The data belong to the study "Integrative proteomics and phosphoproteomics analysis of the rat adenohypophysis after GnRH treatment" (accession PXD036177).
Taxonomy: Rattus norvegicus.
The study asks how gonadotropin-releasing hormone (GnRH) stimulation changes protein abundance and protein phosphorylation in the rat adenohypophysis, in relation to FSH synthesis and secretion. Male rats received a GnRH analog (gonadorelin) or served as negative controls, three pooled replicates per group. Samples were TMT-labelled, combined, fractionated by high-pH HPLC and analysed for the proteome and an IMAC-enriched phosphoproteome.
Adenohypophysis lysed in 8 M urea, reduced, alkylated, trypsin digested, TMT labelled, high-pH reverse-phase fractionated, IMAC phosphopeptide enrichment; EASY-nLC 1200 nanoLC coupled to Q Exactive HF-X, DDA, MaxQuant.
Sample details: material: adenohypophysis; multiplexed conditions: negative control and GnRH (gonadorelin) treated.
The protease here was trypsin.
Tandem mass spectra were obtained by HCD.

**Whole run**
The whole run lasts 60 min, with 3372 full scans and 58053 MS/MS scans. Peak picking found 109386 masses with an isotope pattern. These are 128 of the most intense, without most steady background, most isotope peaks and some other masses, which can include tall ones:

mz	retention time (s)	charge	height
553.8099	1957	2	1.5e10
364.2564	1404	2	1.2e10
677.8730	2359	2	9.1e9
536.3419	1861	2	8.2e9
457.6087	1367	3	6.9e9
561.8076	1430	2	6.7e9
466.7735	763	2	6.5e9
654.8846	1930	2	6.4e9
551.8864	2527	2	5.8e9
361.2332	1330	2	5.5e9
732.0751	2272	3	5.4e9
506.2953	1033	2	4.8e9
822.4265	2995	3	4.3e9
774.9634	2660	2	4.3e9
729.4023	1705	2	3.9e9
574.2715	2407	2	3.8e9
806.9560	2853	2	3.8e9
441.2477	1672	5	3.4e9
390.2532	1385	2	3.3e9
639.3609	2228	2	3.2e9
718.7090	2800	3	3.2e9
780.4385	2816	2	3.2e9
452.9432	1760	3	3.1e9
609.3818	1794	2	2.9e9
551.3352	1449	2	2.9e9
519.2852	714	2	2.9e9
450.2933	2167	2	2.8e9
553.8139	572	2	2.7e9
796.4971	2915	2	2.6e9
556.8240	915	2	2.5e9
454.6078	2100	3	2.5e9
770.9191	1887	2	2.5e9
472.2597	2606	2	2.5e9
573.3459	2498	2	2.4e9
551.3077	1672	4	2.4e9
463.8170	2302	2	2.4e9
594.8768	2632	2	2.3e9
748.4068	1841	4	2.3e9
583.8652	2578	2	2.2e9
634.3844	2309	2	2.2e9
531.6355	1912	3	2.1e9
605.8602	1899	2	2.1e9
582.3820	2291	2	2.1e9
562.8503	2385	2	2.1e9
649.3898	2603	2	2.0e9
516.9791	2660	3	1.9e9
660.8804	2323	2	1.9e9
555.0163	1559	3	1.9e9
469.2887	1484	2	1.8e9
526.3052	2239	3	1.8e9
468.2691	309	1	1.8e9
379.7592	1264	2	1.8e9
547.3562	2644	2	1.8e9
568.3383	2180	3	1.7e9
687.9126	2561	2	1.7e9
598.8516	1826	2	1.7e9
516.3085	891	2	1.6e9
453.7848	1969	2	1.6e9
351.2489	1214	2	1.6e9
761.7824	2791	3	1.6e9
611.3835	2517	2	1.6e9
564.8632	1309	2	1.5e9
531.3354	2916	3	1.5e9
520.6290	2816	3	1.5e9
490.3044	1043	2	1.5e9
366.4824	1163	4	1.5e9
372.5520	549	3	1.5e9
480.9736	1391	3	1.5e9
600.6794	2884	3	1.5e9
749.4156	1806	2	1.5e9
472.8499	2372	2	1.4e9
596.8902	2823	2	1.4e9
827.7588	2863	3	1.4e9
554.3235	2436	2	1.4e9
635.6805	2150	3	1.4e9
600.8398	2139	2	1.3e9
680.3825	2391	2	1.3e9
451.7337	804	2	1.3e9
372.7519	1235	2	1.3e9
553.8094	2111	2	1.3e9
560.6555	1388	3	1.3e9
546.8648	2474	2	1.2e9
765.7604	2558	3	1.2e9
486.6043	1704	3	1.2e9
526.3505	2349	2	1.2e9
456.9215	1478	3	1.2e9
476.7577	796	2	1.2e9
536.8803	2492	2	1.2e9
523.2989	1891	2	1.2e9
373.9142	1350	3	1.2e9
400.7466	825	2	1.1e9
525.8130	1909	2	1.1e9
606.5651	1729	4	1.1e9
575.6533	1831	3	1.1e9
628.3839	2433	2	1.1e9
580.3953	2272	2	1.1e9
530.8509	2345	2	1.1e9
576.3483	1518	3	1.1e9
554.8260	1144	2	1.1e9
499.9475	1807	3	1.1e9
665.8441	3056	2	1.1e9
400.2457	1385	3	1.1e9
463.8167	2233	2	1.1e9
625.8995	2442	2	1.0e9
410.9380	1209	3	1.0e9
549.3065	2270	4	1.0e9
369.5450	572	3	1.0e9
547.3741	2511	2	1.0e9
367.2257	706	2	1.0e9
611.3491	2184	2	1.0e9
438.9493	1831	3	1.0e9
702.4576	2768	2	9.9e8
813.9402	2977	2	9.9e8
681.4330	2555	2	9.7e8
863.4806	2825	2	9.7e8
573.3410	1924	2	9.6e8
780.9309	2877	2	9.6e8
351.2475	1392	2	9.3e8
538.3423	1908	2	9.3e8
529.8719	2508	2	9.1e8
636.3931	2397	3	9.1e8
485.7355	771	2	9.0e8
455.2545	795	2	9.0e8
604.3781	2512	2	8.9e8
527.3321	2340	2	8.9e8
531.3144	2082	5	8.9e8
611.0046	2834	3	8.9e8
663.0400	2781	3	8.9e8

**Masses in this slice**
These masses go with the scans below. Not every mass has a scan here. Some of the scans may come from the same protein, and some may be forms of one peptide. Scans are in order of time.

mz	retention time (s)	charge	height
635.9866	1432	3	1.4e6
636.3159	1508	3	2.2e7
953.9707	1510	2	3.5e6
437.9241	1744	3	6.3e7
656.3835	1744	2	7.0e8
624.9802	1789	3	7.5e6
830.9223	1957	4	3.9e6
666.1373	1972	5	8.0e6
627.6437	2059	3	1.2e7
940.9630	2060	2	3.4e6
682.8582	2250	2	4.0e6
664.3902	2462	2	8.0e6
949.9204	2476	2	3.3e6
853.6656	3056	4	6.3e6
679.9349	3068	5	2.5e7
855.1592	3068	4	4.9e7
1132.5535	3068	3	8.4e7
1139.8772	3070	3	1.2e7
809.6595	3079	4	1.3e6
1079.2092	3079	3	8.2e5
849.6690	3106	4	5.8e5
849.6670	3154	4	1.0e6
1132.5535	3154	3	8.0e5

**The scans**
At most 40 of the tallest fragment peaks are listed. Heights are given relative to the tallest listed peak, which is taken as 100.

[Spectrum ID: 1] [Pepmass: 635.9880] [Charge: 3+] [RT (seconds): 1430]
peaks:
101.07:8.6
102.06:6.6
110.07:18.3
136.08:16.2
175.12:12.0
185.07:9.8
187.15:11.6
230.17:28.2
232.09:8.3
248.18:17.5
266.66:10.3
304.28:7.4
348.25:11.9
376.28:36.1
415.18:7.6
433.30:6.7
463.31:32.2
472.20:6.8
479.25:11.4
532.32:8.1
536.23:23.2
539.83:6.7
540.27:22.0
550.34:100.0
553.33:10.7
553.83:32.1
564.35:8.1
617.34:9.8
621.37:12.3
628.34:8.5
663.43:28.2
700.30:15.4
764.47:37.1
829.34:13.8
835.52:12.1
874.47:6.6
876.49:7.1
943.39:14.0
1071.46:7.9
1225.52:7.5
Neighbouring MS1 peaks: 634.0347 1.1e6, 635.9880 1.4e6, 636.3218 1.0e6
Proposed peptide: (tmt)-YM(ox)C(cam)ENQATISSK(tmt) (confidence 99%)
From: Albumin (Alb, P02770)
Ion assignments:
101.07	immonium Q
102.06	immonium E
136.08	immonium Y
230.17	tag ion
376.28	y1
463.31	y2
540.27	b2
550.34	y3
663.43	y4
700.30	b3
764.47	y5
829.34	b4
835.52	y6
943.39	b5
1071.46	b6
1225.52	b8-H2O

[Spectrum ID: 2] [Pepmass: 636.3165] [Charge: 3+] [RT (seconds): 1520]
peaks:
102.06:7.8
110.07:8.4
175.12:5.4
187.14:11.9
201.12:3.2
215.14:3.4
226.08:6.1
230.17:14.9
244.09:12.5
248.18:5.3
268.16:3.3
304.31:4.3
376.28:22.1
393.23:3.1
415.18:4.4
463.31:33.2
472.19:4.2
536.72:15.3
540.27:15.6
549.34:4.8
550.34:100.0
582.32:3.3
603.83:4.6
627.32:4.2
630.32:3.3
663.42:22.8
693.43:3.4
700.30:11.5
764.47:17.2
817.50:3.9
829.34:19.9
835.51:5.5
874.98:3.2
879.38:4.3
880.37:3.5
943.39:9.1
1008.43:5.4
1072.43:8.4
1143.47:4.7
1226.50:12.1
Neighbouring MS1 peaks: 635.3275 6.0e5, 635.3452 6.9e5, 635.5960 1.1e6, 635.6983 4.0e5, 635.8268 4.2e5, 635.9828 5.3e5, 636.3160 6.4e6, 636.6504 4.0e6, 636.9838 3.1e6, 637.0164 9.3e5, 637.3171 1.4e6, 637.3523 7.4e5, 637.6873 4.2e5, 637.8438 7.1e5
Relative to scan 1, the neutral mass is about 0.99 Da heavier. Recurring here: that scan's b4, b5, y1, y2, y3, y4, y5 and y6. Shifted by that mass: that scan's b6 to 1072.43.
Proposed peptide: (tmt)-YM(ox)C(cam)ENQ(deam)ATISSK(tmt) (confidence 98%)
From: Albumin (Alb, P02770)
Ion assignments:
102.06	immonium E
187.14	int(TI-CO)
201.12	int(IS)
215.14	int(TI)
226.08	int(EN-H2O)
230.17	tag ion
244.09	int(EN)
376.28	y1
393.23	b1
463.31	y2
540.27	b2
550.34	y3
663.42	y4
700.30	b3
764.47	y5
817.50	y6-H2O
829.34	b4
835.51	y6
879.38	b5-CH4SO
943.39	b5
1008.43	b6-CH4SO
1072.43	b6
1143.47	b7
1226.50	b8-H2O

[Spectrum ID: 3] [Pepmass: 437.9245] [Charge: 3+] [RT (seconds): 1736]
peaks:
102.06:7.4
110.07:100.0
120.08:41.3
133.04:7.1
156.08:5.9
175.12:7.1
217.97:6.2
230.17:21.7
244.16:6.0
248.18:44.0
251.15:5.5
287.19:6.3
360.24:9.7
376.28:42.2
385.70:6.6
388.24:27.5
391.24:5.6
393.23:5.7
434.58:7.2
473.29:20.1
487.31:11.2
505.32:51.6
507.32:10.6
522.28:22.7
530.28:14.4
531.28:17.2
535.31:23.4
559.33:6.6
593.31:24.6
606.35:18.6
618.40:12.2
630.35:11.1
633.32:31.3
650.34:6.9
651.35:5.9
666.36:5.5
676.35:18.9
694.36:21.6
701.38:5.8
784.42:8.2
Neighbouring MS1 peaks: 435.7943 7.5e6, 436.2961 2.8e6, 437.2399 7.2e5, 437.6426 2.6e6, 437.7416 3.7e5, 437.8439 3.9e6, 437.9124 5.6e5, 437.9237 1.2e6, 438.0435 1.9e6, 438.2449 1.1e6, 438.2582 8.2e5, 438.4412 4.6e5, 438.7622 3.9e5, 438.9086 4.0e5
Proposed peptide: (tmt)-YEATLEK(tmt) (confidence 99%)
From: Albumin (Alb, P02770)
Ion assignments:
102.06	immonium E
230.17	tag ion
244.16	y2-H2O^2+
376.28	y1
393.23	b1
487.31	y2-H2O
505.32	y2
522.28	b2
593.31	b3
618.40	y3
666.36	a4
676.35	b4-H2O
694.36	b4

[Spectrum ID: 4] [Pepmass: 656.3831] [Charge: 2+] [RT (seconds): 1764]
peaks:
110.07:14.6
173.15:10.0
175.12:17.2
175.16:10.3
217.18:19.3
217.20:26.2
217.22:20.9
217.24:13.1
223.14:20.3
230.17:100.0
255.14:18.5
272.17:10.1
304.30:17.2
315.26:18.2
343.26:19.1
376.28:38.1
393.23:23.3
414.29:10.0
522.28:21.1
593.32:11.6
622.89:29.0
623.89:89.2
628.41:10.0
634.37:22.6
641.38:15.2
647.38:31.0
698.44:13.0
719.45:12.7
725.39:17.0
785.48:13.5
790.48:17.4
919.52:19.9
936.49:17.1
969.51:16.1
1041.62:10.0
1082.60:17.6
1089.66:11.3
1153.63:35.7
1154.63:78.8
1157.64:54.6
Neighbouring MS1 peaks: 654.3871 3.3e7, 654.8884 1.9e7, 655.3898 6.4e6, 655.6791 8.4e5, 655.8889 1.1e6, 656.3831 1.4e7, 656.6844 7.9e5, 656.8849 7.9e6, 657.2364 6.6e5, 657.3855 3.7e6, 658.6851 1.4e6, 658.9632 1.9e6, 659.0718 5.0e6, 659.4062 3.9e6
Same neutral mass as scan 3, in a different charge state and at about the same time. Shared peaks include scan 3's b1, b2, b3 and y1.
Proposed peptide: (tmt)-YEATLEK(tmt) (confidence 98%)
From: Albumin (Alb, P02770)
Ion assignments:
230.17	tag ion
376.28	y1
393.23	b1
522.28	b2
593.32	b3
647.38	parent-H2O^2+
719.45	y4
790.48	y5
919.52	y6
936.49	b6

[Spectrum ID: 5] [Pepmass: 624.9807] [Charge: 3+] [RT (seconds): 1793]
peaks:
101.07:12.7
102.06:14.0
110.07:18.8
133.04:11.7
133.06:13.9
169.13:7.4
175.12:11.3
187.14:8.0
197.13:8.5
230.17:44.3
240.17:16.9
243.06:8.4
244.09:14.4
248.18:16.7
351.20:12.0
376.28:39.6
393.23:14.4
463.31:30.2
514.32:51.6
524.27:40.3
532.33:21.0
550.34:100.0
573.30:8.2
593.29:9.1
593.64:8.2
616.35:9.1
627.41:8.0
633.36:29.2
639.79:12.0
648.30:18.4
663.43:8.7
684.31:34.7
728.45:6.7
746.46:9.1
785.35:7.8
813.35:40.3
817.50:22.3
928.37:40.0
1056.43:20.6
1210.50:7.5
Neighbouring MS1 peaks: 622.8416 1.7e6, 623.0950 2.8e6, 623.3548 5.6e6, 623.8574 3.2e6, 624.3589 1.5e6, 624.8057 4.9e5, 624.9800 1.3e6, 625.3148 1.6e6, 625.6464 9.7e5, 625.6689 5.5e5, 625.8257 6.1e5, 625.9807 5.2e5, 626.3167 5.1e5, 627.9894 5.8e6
Proposed peptide: (tmt)-YMC(cam)EN(-nh3)QATISSK(tmt) (confidence 50%); alternatively (tmt)-YMC(cam)ENQ(-nh3)ATISSK(tmt) (confidence 25%); alternatively other (confidence 25%)
From: Albumin (Alb, P02770), if the peptide is right
Ion assignments under the best match:
101.07	immonium Q
102.06	immonium E
133.04	immonium C(cam)
230.17	tag ion
376.28	y1
393.23	b1
463.31	y2
524.27	b2
532.33	y3-H2O
550.34	y3
663.43	y4
684.31	b3
746.46	y5-H2O
785.35	a4
813.35	b4
817.50	y6-H2O
1210.50	b8

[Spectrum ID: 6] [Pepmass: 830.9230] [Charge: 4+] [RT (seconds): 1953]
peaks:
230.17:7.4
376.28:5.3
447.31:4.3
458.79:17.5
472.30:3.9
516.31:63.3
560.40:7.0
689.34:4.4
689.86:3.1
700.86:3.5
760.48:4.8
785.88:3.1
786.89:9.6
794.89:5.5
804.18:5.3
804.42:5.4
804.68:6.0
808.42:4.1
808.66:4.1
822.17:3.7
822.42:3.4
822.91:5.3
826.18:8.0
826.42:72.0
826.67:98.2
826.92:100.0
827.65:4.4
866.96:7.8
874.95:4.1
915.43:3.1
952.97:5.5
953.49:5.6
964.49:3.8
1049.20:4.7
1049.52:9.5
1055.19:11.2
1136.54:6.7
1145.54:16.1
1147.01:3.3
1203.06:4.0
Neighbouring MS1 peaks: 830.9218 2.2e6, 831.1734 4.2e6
Proposed peptide: (tmt)-INK(tmt)EC(cam)C(cam)H(ox)GDLLEC(cam)ADDRAELAK(tmt) (confidence 30%); alternatively other (confidence 70%)
From: Albumin (Alb, P02770), if the peptide is right
Ion assignments:
230.17	tag ion
376.28	y1
447.31	y2
458.79	y6^2+
472.30	b4^2+
516.31	y7^2+
560.40	y3
760.48	y5
785.88	b9-H2O^2+
794.89	b9^2+
826.42	parent-H2O^4+
826.67	parent-NH3^4+
826.92	parent-NH3^4+ iso1
866.96	y13^2+
952.97	y15^2+
1136.54	b15-H2O^2+
1145.54	b15^2+
1203.06	b16^2+

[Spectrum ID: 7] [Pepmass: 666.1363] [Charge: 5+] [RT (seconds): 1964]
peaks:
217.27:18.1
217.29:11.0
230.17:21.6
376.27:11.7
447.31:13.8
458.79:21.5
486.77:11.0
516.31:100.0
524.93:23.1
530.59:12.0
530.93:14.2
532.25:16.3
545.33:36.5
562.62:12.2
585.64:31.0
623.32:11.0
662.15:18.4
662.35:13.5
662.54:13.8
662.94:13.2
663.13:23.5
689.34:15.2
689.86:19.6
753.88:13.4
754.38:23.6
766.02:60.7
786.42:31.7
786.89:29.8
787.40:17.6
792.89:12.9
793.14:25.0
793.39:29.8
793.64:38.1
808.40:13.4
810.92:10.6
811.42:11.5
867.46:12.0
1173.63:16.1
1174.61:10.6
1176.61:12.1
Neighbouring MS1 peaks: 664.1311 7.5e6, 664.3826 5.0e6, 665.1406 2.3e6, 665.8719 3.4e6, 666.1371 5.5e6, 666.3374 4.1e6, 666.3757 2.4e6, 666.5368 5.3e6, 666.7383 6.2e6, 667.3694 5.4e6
Proposed peptide: unassigned

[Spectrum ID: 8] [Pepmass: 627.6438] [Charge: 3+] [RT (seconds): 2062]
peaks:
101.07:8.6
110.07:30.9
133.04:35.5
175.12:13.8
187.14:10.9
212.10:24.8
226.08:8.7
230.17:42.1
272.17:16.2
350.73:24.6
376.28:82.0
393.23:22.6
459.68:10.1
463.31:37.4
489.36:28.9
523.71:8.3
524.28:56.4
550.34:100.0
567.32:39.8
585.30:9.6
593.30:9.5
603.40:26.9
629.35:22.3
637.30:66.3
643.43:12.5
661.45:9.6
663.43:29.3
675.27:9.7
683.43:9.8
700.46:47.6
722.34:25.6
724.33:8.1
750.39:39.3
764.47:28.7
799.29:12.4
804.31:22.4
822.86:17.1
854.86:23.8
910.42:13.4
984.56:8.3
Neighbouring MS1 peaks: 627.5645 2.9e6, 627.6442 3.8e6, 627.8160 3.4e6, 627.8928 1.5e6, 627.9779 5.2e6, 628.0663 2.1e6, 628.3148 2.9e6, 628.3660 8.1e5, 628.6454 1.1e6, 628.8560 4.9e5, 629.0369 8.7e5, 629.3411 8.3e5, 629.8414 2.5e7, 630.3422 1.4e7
Compared with scan 1, this peptide measures about 25.03 Da lighter. Recurring here: scan 1's y1, y2, y3, y4 and y5. Moved by the same mass: scan 1's b3 to 675.27, b4 to 804.31.
Proposed peptide: (tmt)-YMC(triox)ENQATISSK(tmt) (confidence 90%)
From: Albumin (Alb, P02770)
Ion assignments:
101.07	immonium Q
230.17	tag ion
376.28	y1
393.23	b1
463.31	y2
524.28	b2
550.34	y3
663.43	y4
675.27	b3
764.47	y5
804.31	b4

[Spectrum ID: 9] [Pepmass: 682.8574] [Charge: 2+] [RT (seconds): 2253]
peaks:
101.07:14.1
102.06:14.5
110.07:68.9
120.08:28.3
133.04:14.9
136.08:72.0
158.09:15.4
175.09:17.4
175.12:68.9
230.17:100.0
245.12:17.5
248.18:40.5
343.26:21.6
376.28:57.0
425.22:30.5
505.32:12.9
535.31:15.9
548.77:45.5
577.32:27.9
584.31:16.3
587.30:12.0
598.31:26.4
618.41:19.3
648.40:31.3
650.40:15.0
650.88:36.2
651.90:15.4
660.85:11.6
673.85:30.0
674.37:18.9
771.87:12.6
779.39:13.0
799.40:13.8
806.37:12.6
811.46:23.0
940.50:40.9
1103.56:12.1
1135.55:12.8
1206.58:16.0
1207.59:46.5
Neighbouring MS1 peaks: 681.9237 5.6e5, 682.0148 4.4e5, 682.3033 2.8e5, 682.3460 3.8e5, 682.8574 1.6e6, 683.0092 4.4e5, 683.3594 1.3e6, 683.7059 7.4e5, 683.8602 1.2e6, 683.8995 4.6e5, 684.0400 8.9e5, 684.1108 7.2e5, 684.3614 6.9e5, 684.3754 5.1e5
Proposed peptide: (tmt)-GTFLYEYSR (confidence 99%)
From: Albumin (Alb, P02770)
Ion assignments:
102.06	immonium E
120.08	immonium F
136.08	immonium Y
158.09	y1-NH3
175.12	y1
230.17	tag ion
245.12	y2-NH3
425.22	y3
535.31	b3
673.85	parent-H2O^2+
811.46	b5
940.50	b6
1103.56	b7

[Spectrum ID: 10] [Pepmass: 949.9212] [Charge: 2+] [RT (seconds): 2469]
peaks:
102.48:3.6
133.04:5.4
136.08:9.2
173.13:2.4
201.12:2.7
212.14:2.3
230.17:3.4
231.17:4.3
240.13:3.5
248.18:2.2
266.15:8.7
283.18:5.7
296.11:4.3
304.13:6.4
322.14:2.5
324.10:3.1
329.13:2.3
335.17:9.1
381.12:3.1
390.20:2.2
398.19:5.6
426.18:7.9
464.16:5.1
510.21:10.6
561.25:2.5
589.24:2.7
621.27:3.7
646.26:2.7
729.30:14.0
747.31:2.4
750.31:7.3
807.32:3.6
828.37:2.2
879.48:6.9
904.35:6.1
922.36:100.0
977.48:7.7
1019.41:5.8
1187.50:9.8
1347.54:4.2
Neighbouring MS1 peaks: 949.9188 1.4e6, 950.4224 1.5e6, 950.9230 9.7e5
Proposed peptide: (tmt)-C(cam)C(cam)AEGDPPAC(cam)YGTVL (confidence 99%)
From: Albumin (Alb, P02770)
Ion assignments:
133.04	immonium C(cam)
136.08	immonium Y
173.13	int(TV-CO)
201.12	int(TV)
230.17	tag ion
231.17	y2
266.15	int(PPA)
296.11	int(C(cam)Y-CO)
304.13	int(YGT-H2O)
322.14	int(YGT)
324.10	int(C(cam)Y)
329.13	int(PAC(cam))
381.12	int(C(cam)YG)
390.20	b1
426.18	int(PPAC(cam))
589.24	int(PPAC(cam)Y)
621.27	b3
646.26	int(PPAC(cam)YG)
750.31	b4
904.35	b6-H2O
922.36	b6
977.48	y9
1019.41	b7
1187.50	b9
1347.54	b10

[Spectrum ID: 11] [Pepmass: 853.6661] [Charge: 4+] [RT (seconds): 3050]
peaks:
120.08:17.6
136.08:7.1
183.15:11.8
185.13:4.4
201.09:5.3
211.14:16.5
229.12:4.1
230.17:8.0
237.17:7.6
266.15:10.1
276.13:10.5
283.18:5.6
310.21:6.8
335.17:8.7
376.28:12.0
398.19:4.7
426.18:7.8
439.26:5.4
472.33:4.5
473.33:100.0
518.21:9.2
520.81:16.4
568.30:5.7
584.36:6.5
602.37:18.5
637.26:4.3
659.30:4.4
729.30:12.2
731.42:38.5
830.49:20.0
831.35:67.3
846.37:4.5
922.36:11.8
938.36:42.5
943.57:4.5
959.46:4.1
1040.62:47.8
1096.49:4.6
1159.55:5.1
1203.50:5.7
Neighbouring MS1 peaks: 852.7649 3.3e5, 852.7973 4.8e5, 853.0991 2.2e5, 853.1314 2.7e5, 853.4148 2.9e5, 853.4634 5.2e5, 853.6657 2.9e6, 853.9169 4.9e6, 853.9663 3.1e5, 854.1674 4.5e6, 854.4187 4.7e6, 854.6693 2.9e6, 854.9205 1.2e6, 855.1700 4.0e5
Proposed peptide: unassigned

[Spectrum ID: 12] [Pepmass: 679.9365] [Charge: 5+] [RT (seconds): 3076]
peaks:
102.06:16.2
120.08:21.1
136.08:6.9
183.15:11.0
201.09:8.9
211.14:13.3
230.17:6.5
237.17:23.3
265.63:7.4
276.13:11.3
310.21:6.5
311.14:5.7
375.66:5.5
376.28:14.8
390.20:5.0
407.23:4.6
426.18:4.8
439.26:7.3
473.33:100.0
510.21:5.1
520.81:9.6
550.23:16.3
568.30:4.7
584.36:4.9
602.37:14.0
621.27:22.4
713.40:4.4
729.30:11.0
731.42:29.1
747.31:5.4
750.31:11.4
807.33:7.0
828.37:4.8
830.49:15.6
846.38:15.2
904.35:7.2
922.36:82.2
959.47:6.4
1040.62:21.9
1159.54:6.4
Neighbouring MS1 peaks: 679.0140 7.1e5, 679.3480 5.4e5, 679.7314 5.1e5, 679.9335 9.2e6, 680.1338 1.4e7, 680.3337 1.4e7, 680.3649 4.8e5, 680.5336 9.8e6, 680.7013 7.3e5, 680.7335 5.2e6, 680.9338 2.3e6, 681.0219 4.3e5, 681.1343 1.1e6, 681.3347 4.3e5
Against scan 10, this peptide measures about 1496.82 Da heavier. Shared peaks include scan 10's b1, b3, b4 and b6.
Proposed peptide: (tmt)-C(cam)C(cam)AEGDPPAC(cam)YGTVLAEFQPLVEEPK(tmt) (confidence 90%)
From: Albumin (Alb, P02770)
Ion assignments:
102.06	immonium E
120.08	immonium F
136.08	immonium Y
183.15	int(PL-CO)
201.09	int(AE)
211.14	int(PL)
230.17	tag ion
237.17	y2^2+
276.13	int(FQ)
310.21	int(PLV)
376.28	y1
390.20	b1
407.23	y5-NH3^2+
426.18	int(PPAC(cam))
439.26	int(PLVE)
473.33	y2
520.81	y7^2+
550.23	b2
568.30	int(PLVEE)
584.36	y3-H2O
602.37	y3
621.27	b3
713.40	y4-H2O
731.42	y4
750.31	b4
807.33	b5
830.49	y5
904.35	b6-H2O
922.36	b6
1040.62	y7

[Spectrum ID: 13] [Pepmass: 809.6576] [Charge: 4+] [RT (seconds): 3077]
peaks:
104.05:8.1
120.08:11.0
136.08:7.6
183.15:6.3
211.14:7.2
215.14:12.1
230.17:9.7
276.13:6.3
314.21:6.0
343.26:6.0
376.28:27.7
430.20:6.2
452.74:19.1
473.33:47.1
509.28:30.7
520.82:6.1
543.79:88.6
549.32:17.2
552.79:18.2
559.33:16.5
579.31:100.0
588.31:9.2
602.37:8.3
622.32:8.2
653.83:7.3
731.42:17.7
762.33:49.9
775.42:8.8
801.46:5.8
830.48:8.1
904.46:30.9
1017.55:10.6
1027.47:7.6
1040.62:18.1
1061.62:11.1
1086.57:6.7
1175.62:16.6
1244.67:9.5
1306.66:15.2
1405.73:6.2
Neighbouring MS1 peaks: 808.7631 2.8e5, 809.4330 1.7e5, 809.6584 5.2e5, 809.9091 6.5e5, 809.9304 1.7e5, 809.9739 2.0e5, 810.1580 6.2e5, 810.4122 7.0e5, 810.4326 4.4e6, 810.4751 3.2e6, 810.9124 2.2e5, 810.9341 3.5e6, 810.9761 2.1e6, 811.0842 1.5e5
Compared with scan 12, the neutral mass is about 160.04 Da lighter. Recurring here: that scan's y1, y2, y3, y4, y5, y7 and y7^2+. Shifted by that mass: scan 12's b6 to 762.33 (b5 here).
Proposed peptide: (tmt)-C(cam)AEGDPPAC(cam)YGTVLAEFQPLVEEPK(tmt) (confidence 90%)
From: Albumin (Alb, P02770)
Ion assignments:
120.08	immonium F
136.08	immonium Y
230.17	tag ion
314.21	int(TVL)
376.28	y1
473.33	y2
520.82	y7^2+
602.37	y3
731.42	y4
762.33	b5
830.48	y5
1027.47	b8
1040.62	y7

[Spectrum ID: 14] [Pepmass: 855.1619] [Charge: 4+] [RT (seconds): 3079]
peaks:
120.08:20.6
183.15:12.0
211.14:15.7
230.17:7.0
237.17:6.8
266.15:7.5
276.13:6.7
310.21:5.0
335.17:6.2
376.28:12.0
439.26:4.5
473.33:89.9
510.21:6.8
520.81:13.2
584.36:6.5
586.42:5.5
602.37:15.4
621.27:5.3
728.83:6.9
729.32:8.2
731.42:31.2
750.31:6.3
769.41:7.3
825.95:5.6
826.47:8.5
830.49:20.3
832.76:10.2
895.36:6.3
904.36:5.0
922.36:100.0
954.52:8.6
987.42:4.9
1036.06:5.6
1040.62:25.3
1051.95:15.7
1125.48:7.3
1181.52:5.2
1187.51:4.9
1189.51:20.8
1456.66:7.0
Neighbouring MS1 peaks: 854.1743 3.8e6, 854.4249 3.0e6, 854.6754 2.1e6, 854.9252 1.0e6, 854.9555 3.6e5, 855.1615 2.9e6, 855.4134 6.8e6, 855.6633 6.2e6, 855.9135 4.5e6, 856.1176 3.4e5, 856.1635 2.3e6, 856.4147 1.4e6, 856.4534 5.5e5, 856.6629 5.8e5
Relative to scan 12, the neutral mass is about 21.97 Da heavier. Recurring here: that scan's y1, y2, y2^2+, y3, y4, y5, y7 and y7^2+.
Proposed peptide: (tmt)-C(cam)C(cam)AEGDPPAC(cam)YGTVLAEFQPLVEEPK(tmt) and a sodium ion in place of a proton (+21.982 Da), position not fixed by the fragments (confidence 90%)
From: Albumin (Alb, P02770)
Ion assignments:
120.08	immonium F
183.15	int(PL-CO)
211.14	int(PL)
230.17	tag ion
237.17	y2^2+
266.15	int(PPA)
276.13	int(FQ)
310.21	int(PLV)
376.28	y1
439.26	int(PLVE)
473.33	y2
520.81	y7^2+
584.36	y3-H2O
602.37	y3
621.27	b3
731.42	y4
750.31	b4
769.41	y11^2+
825.95	y12^2+
830.49	y5
904.36	b6-H2O
922.36	b6
954.52	y15^2+
1036.06	y16^2+
1040.62	y7
1187.51	b9

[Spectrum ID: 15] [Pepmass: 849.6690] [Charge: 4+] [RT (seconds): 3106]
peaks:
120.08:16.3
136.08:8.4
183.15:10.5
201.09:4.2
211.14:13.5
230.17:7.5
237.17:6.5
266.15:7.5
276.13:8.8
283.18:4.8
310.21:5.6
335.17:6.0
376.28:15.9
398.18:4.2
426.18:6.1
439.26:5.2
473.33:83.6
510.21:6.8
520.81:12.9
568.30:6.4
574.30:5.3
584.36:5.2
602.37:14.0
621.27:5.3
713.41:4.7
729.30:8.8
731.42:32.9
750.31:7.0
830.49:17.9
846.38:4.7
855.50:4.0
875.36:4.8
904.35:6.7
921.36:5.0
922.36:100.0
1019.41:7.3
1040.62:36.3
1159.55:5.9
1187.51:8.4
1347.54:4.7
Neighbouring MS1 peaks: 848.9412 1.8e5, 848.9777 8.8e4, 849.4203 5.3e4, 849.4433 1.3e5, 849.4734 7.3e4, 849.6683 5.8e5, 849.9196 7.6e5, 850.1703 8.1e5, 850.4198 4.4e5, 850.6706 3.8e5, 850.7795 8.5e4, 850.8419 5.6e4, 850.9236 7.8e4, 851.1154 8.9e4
The same neutral mass as scan 12, in a different charge state. Shared peaks include that scan's y1, y2, y2^2+, y3, y4, y5, y7 and y7^2+.
Proposed peptide: (tmt)-C(cam)C(cam)AEGDPPAC(cam)YGTVLAEFQPLVEEPK(tmt) (confidence 90%)
From: Albumin (Alb, P02770)
Ion assignments:
120.08	immonium F
136.08	immonium Y
183.15	int(PL-CO)
201.09	int(AE)
211.14	int(PL)
230.17	tag ion
237.17	y2^2+
266.15	int(PPA)
276.13	int(FQ)
310.21	int(PLV)
376.28	y1
426.18	int(PPAC(cam))
439.26	int(PLVE)
473.33	y2
520.81	y7^2+
568.30	int(PLVEE)
584.36	y3-H2O
602.37	y3
621.27	b3
713.41	y4-H2O
731.42	y4
750.31	b4
830.49	y5
904.35	b6-H2O
922.36	b6
1019.41	b7
1040.62	y7
1187.51	b9
1347.54	b10

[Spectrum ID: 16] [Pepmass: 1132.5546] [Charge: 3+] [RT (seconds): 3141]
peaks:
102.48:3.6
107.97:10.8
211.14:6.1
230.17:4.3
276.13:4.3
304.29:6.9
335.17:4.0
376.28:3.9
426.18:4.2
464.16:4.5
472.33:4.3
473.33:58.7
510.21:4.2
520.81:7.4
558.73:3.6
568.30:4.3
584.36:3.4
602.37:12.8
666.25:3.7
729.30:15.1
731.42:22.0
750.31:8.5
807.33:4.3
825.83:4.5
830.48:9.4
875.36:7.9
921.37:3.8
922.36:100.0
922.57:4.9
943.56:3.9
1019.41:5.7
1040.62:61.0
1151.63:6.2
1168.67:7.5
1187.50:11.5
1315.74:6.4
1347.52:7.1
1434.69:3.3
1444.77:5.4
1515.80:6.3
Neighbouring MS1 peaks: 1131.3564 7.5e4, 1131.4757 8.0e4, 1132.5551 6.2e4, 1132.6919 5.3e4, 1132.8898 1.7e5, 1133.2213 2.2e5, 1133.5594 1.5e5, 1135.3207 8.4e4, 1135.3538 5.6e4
Same neutral mass as scan 12, at another charge. Shared peaks include that scan's b6, y1, y2, y3, y4, y5, y7 and y7^2+.
Proposed peptide: (tmt)-C(cam)C(cam)AEGDPPAC(cam)YGTVLAEFQPLVEEPK(tmt) (confidence 99%)
From: Albumin (Alb, P02770)
Ion assignments:
211.14	int(PL)
230.17	tag ion
276.13	int(FQ)
376.28	y1
426.18	int(PPAC(cam))
473.33	y2
520.81	y7^2+
568.30	int(PLVEE)
584.36	y3-H2O
602.37	y3
731.42	y4
750.31	b4
807.33	b5
830.48	y5
922.36	b6
943.56	y6
1019.41	b7
1040.62	y7
1151.63	y8-NH3
1168.67	y8
1187.50	b9
1315.74	y9
1347.52	b10
1444.77	y10
1515.80	y11

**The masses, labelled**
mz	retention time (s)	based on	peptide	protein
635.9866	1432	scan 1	(tmt)-YM(ox)C(cam)ENQATISSK(tmt)	Alb
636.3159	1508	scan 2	(tmt)-YM(ox)C(cam)ENQ(deam)ATISSK(tmt)	Alb
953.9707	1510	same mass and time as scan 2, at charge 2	(tmt)-YM(ox)C(cam)ENQ(deam)ATISSK(tmt)	Alb
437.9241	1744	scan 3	(tmt)-YEATLEK(tmt)	Alb
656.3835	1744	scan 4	(tmt)-YEATLEK(tmt)	Alb
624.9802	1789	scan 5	(tmt)-YMC(cam)EN(-nh3)QATISSK(tmt) (only a guess)	Alb, if the peptide is right
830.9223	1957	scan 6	(tmt)-INK(tmt)EC(cam)C(cam)H(ox)GDLLEC(cam)ADDRAELAK(tmt) (only a guess)	Alb, if the peptide is right
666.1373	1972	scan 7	unlabelled	-
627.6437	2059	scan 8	(tmt)-YMC(triox)ENQATISSK(tmt)	Alb
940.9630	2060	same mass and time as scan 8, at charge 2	(tmt)-YMC(triox)ENQATISSK(tmt)	Alb
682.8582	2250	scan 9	(tmt)-GTFLYEYSR	Alb
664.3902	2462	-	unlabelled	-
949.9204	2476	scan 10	(tmt)-C(cam)C(cam)AEGDPPAC(cam)YGTVL	Alb
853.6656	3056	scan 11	unlabelled	-
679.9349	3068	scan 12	(tmt)-C(cam)C(cam)AEGDPPAC(cam)YGTVLAEFQPLVEEPK(tmt)	Alb
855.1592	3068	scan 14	(tmt)-C(cam)C(cam)AEGDPPAC(cam)YGTVLAEFQPLVEEPK(tmt) with a sodium ion in place of a proton (+21.982 Da); the site is not settled	Alb
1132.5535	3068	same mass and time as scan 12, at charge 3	(tmt)-C(cam)C(cam)AEGDPPAC(cam)YGTVLAEFQPLVEEPK(tmt)	Alb
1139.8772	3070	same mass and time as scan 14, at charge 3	(tmt)-C(cam)C(cam)AEGDPPAC(cam)YGTVLAEFQPLVEEPK(tmt) and a sodium ion in place of a proton (+21.982 Da), position not fixed by the fragments	Alb
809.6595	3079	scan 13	(tmt)-C(cam)AEGDPPAC(cam)YGTVLAEFQPLVEEPK(tmt)	Alb
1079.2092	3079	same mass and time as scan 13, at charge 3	(tmt)-C(cam)AEGDPPAC(cam)YGTVLAEFQPLVEEPK(tmt)	Alb
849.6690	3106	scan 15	(tmt)-C(cam)C(cam)AEGDPPAC(cam)YGTVLAEFQPLVEEPK(tmt)	Alb
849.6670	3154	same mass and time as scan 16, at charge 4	(tmt)-C(cam)C(cam)AEGDPPAC(cam)YGTVLAEFQPLVEEPK(tmt)	Alb
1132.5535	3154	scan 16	(tmt)-C(cam)C(cam)AEGDPPAC(cam)YGTVLAEFQPLVEEPK(tmt)	Alb

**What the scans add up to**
- Scans 1, 2, 3, 4, 8, 9, 10, 12, 13, 14, 15 and 16: 6 peptides of Albumin (Alb, P02770). These scans cover residues 287-298, 352-360 and 377-409 of its 608 residues. Scans 5 and 6 may belong here too.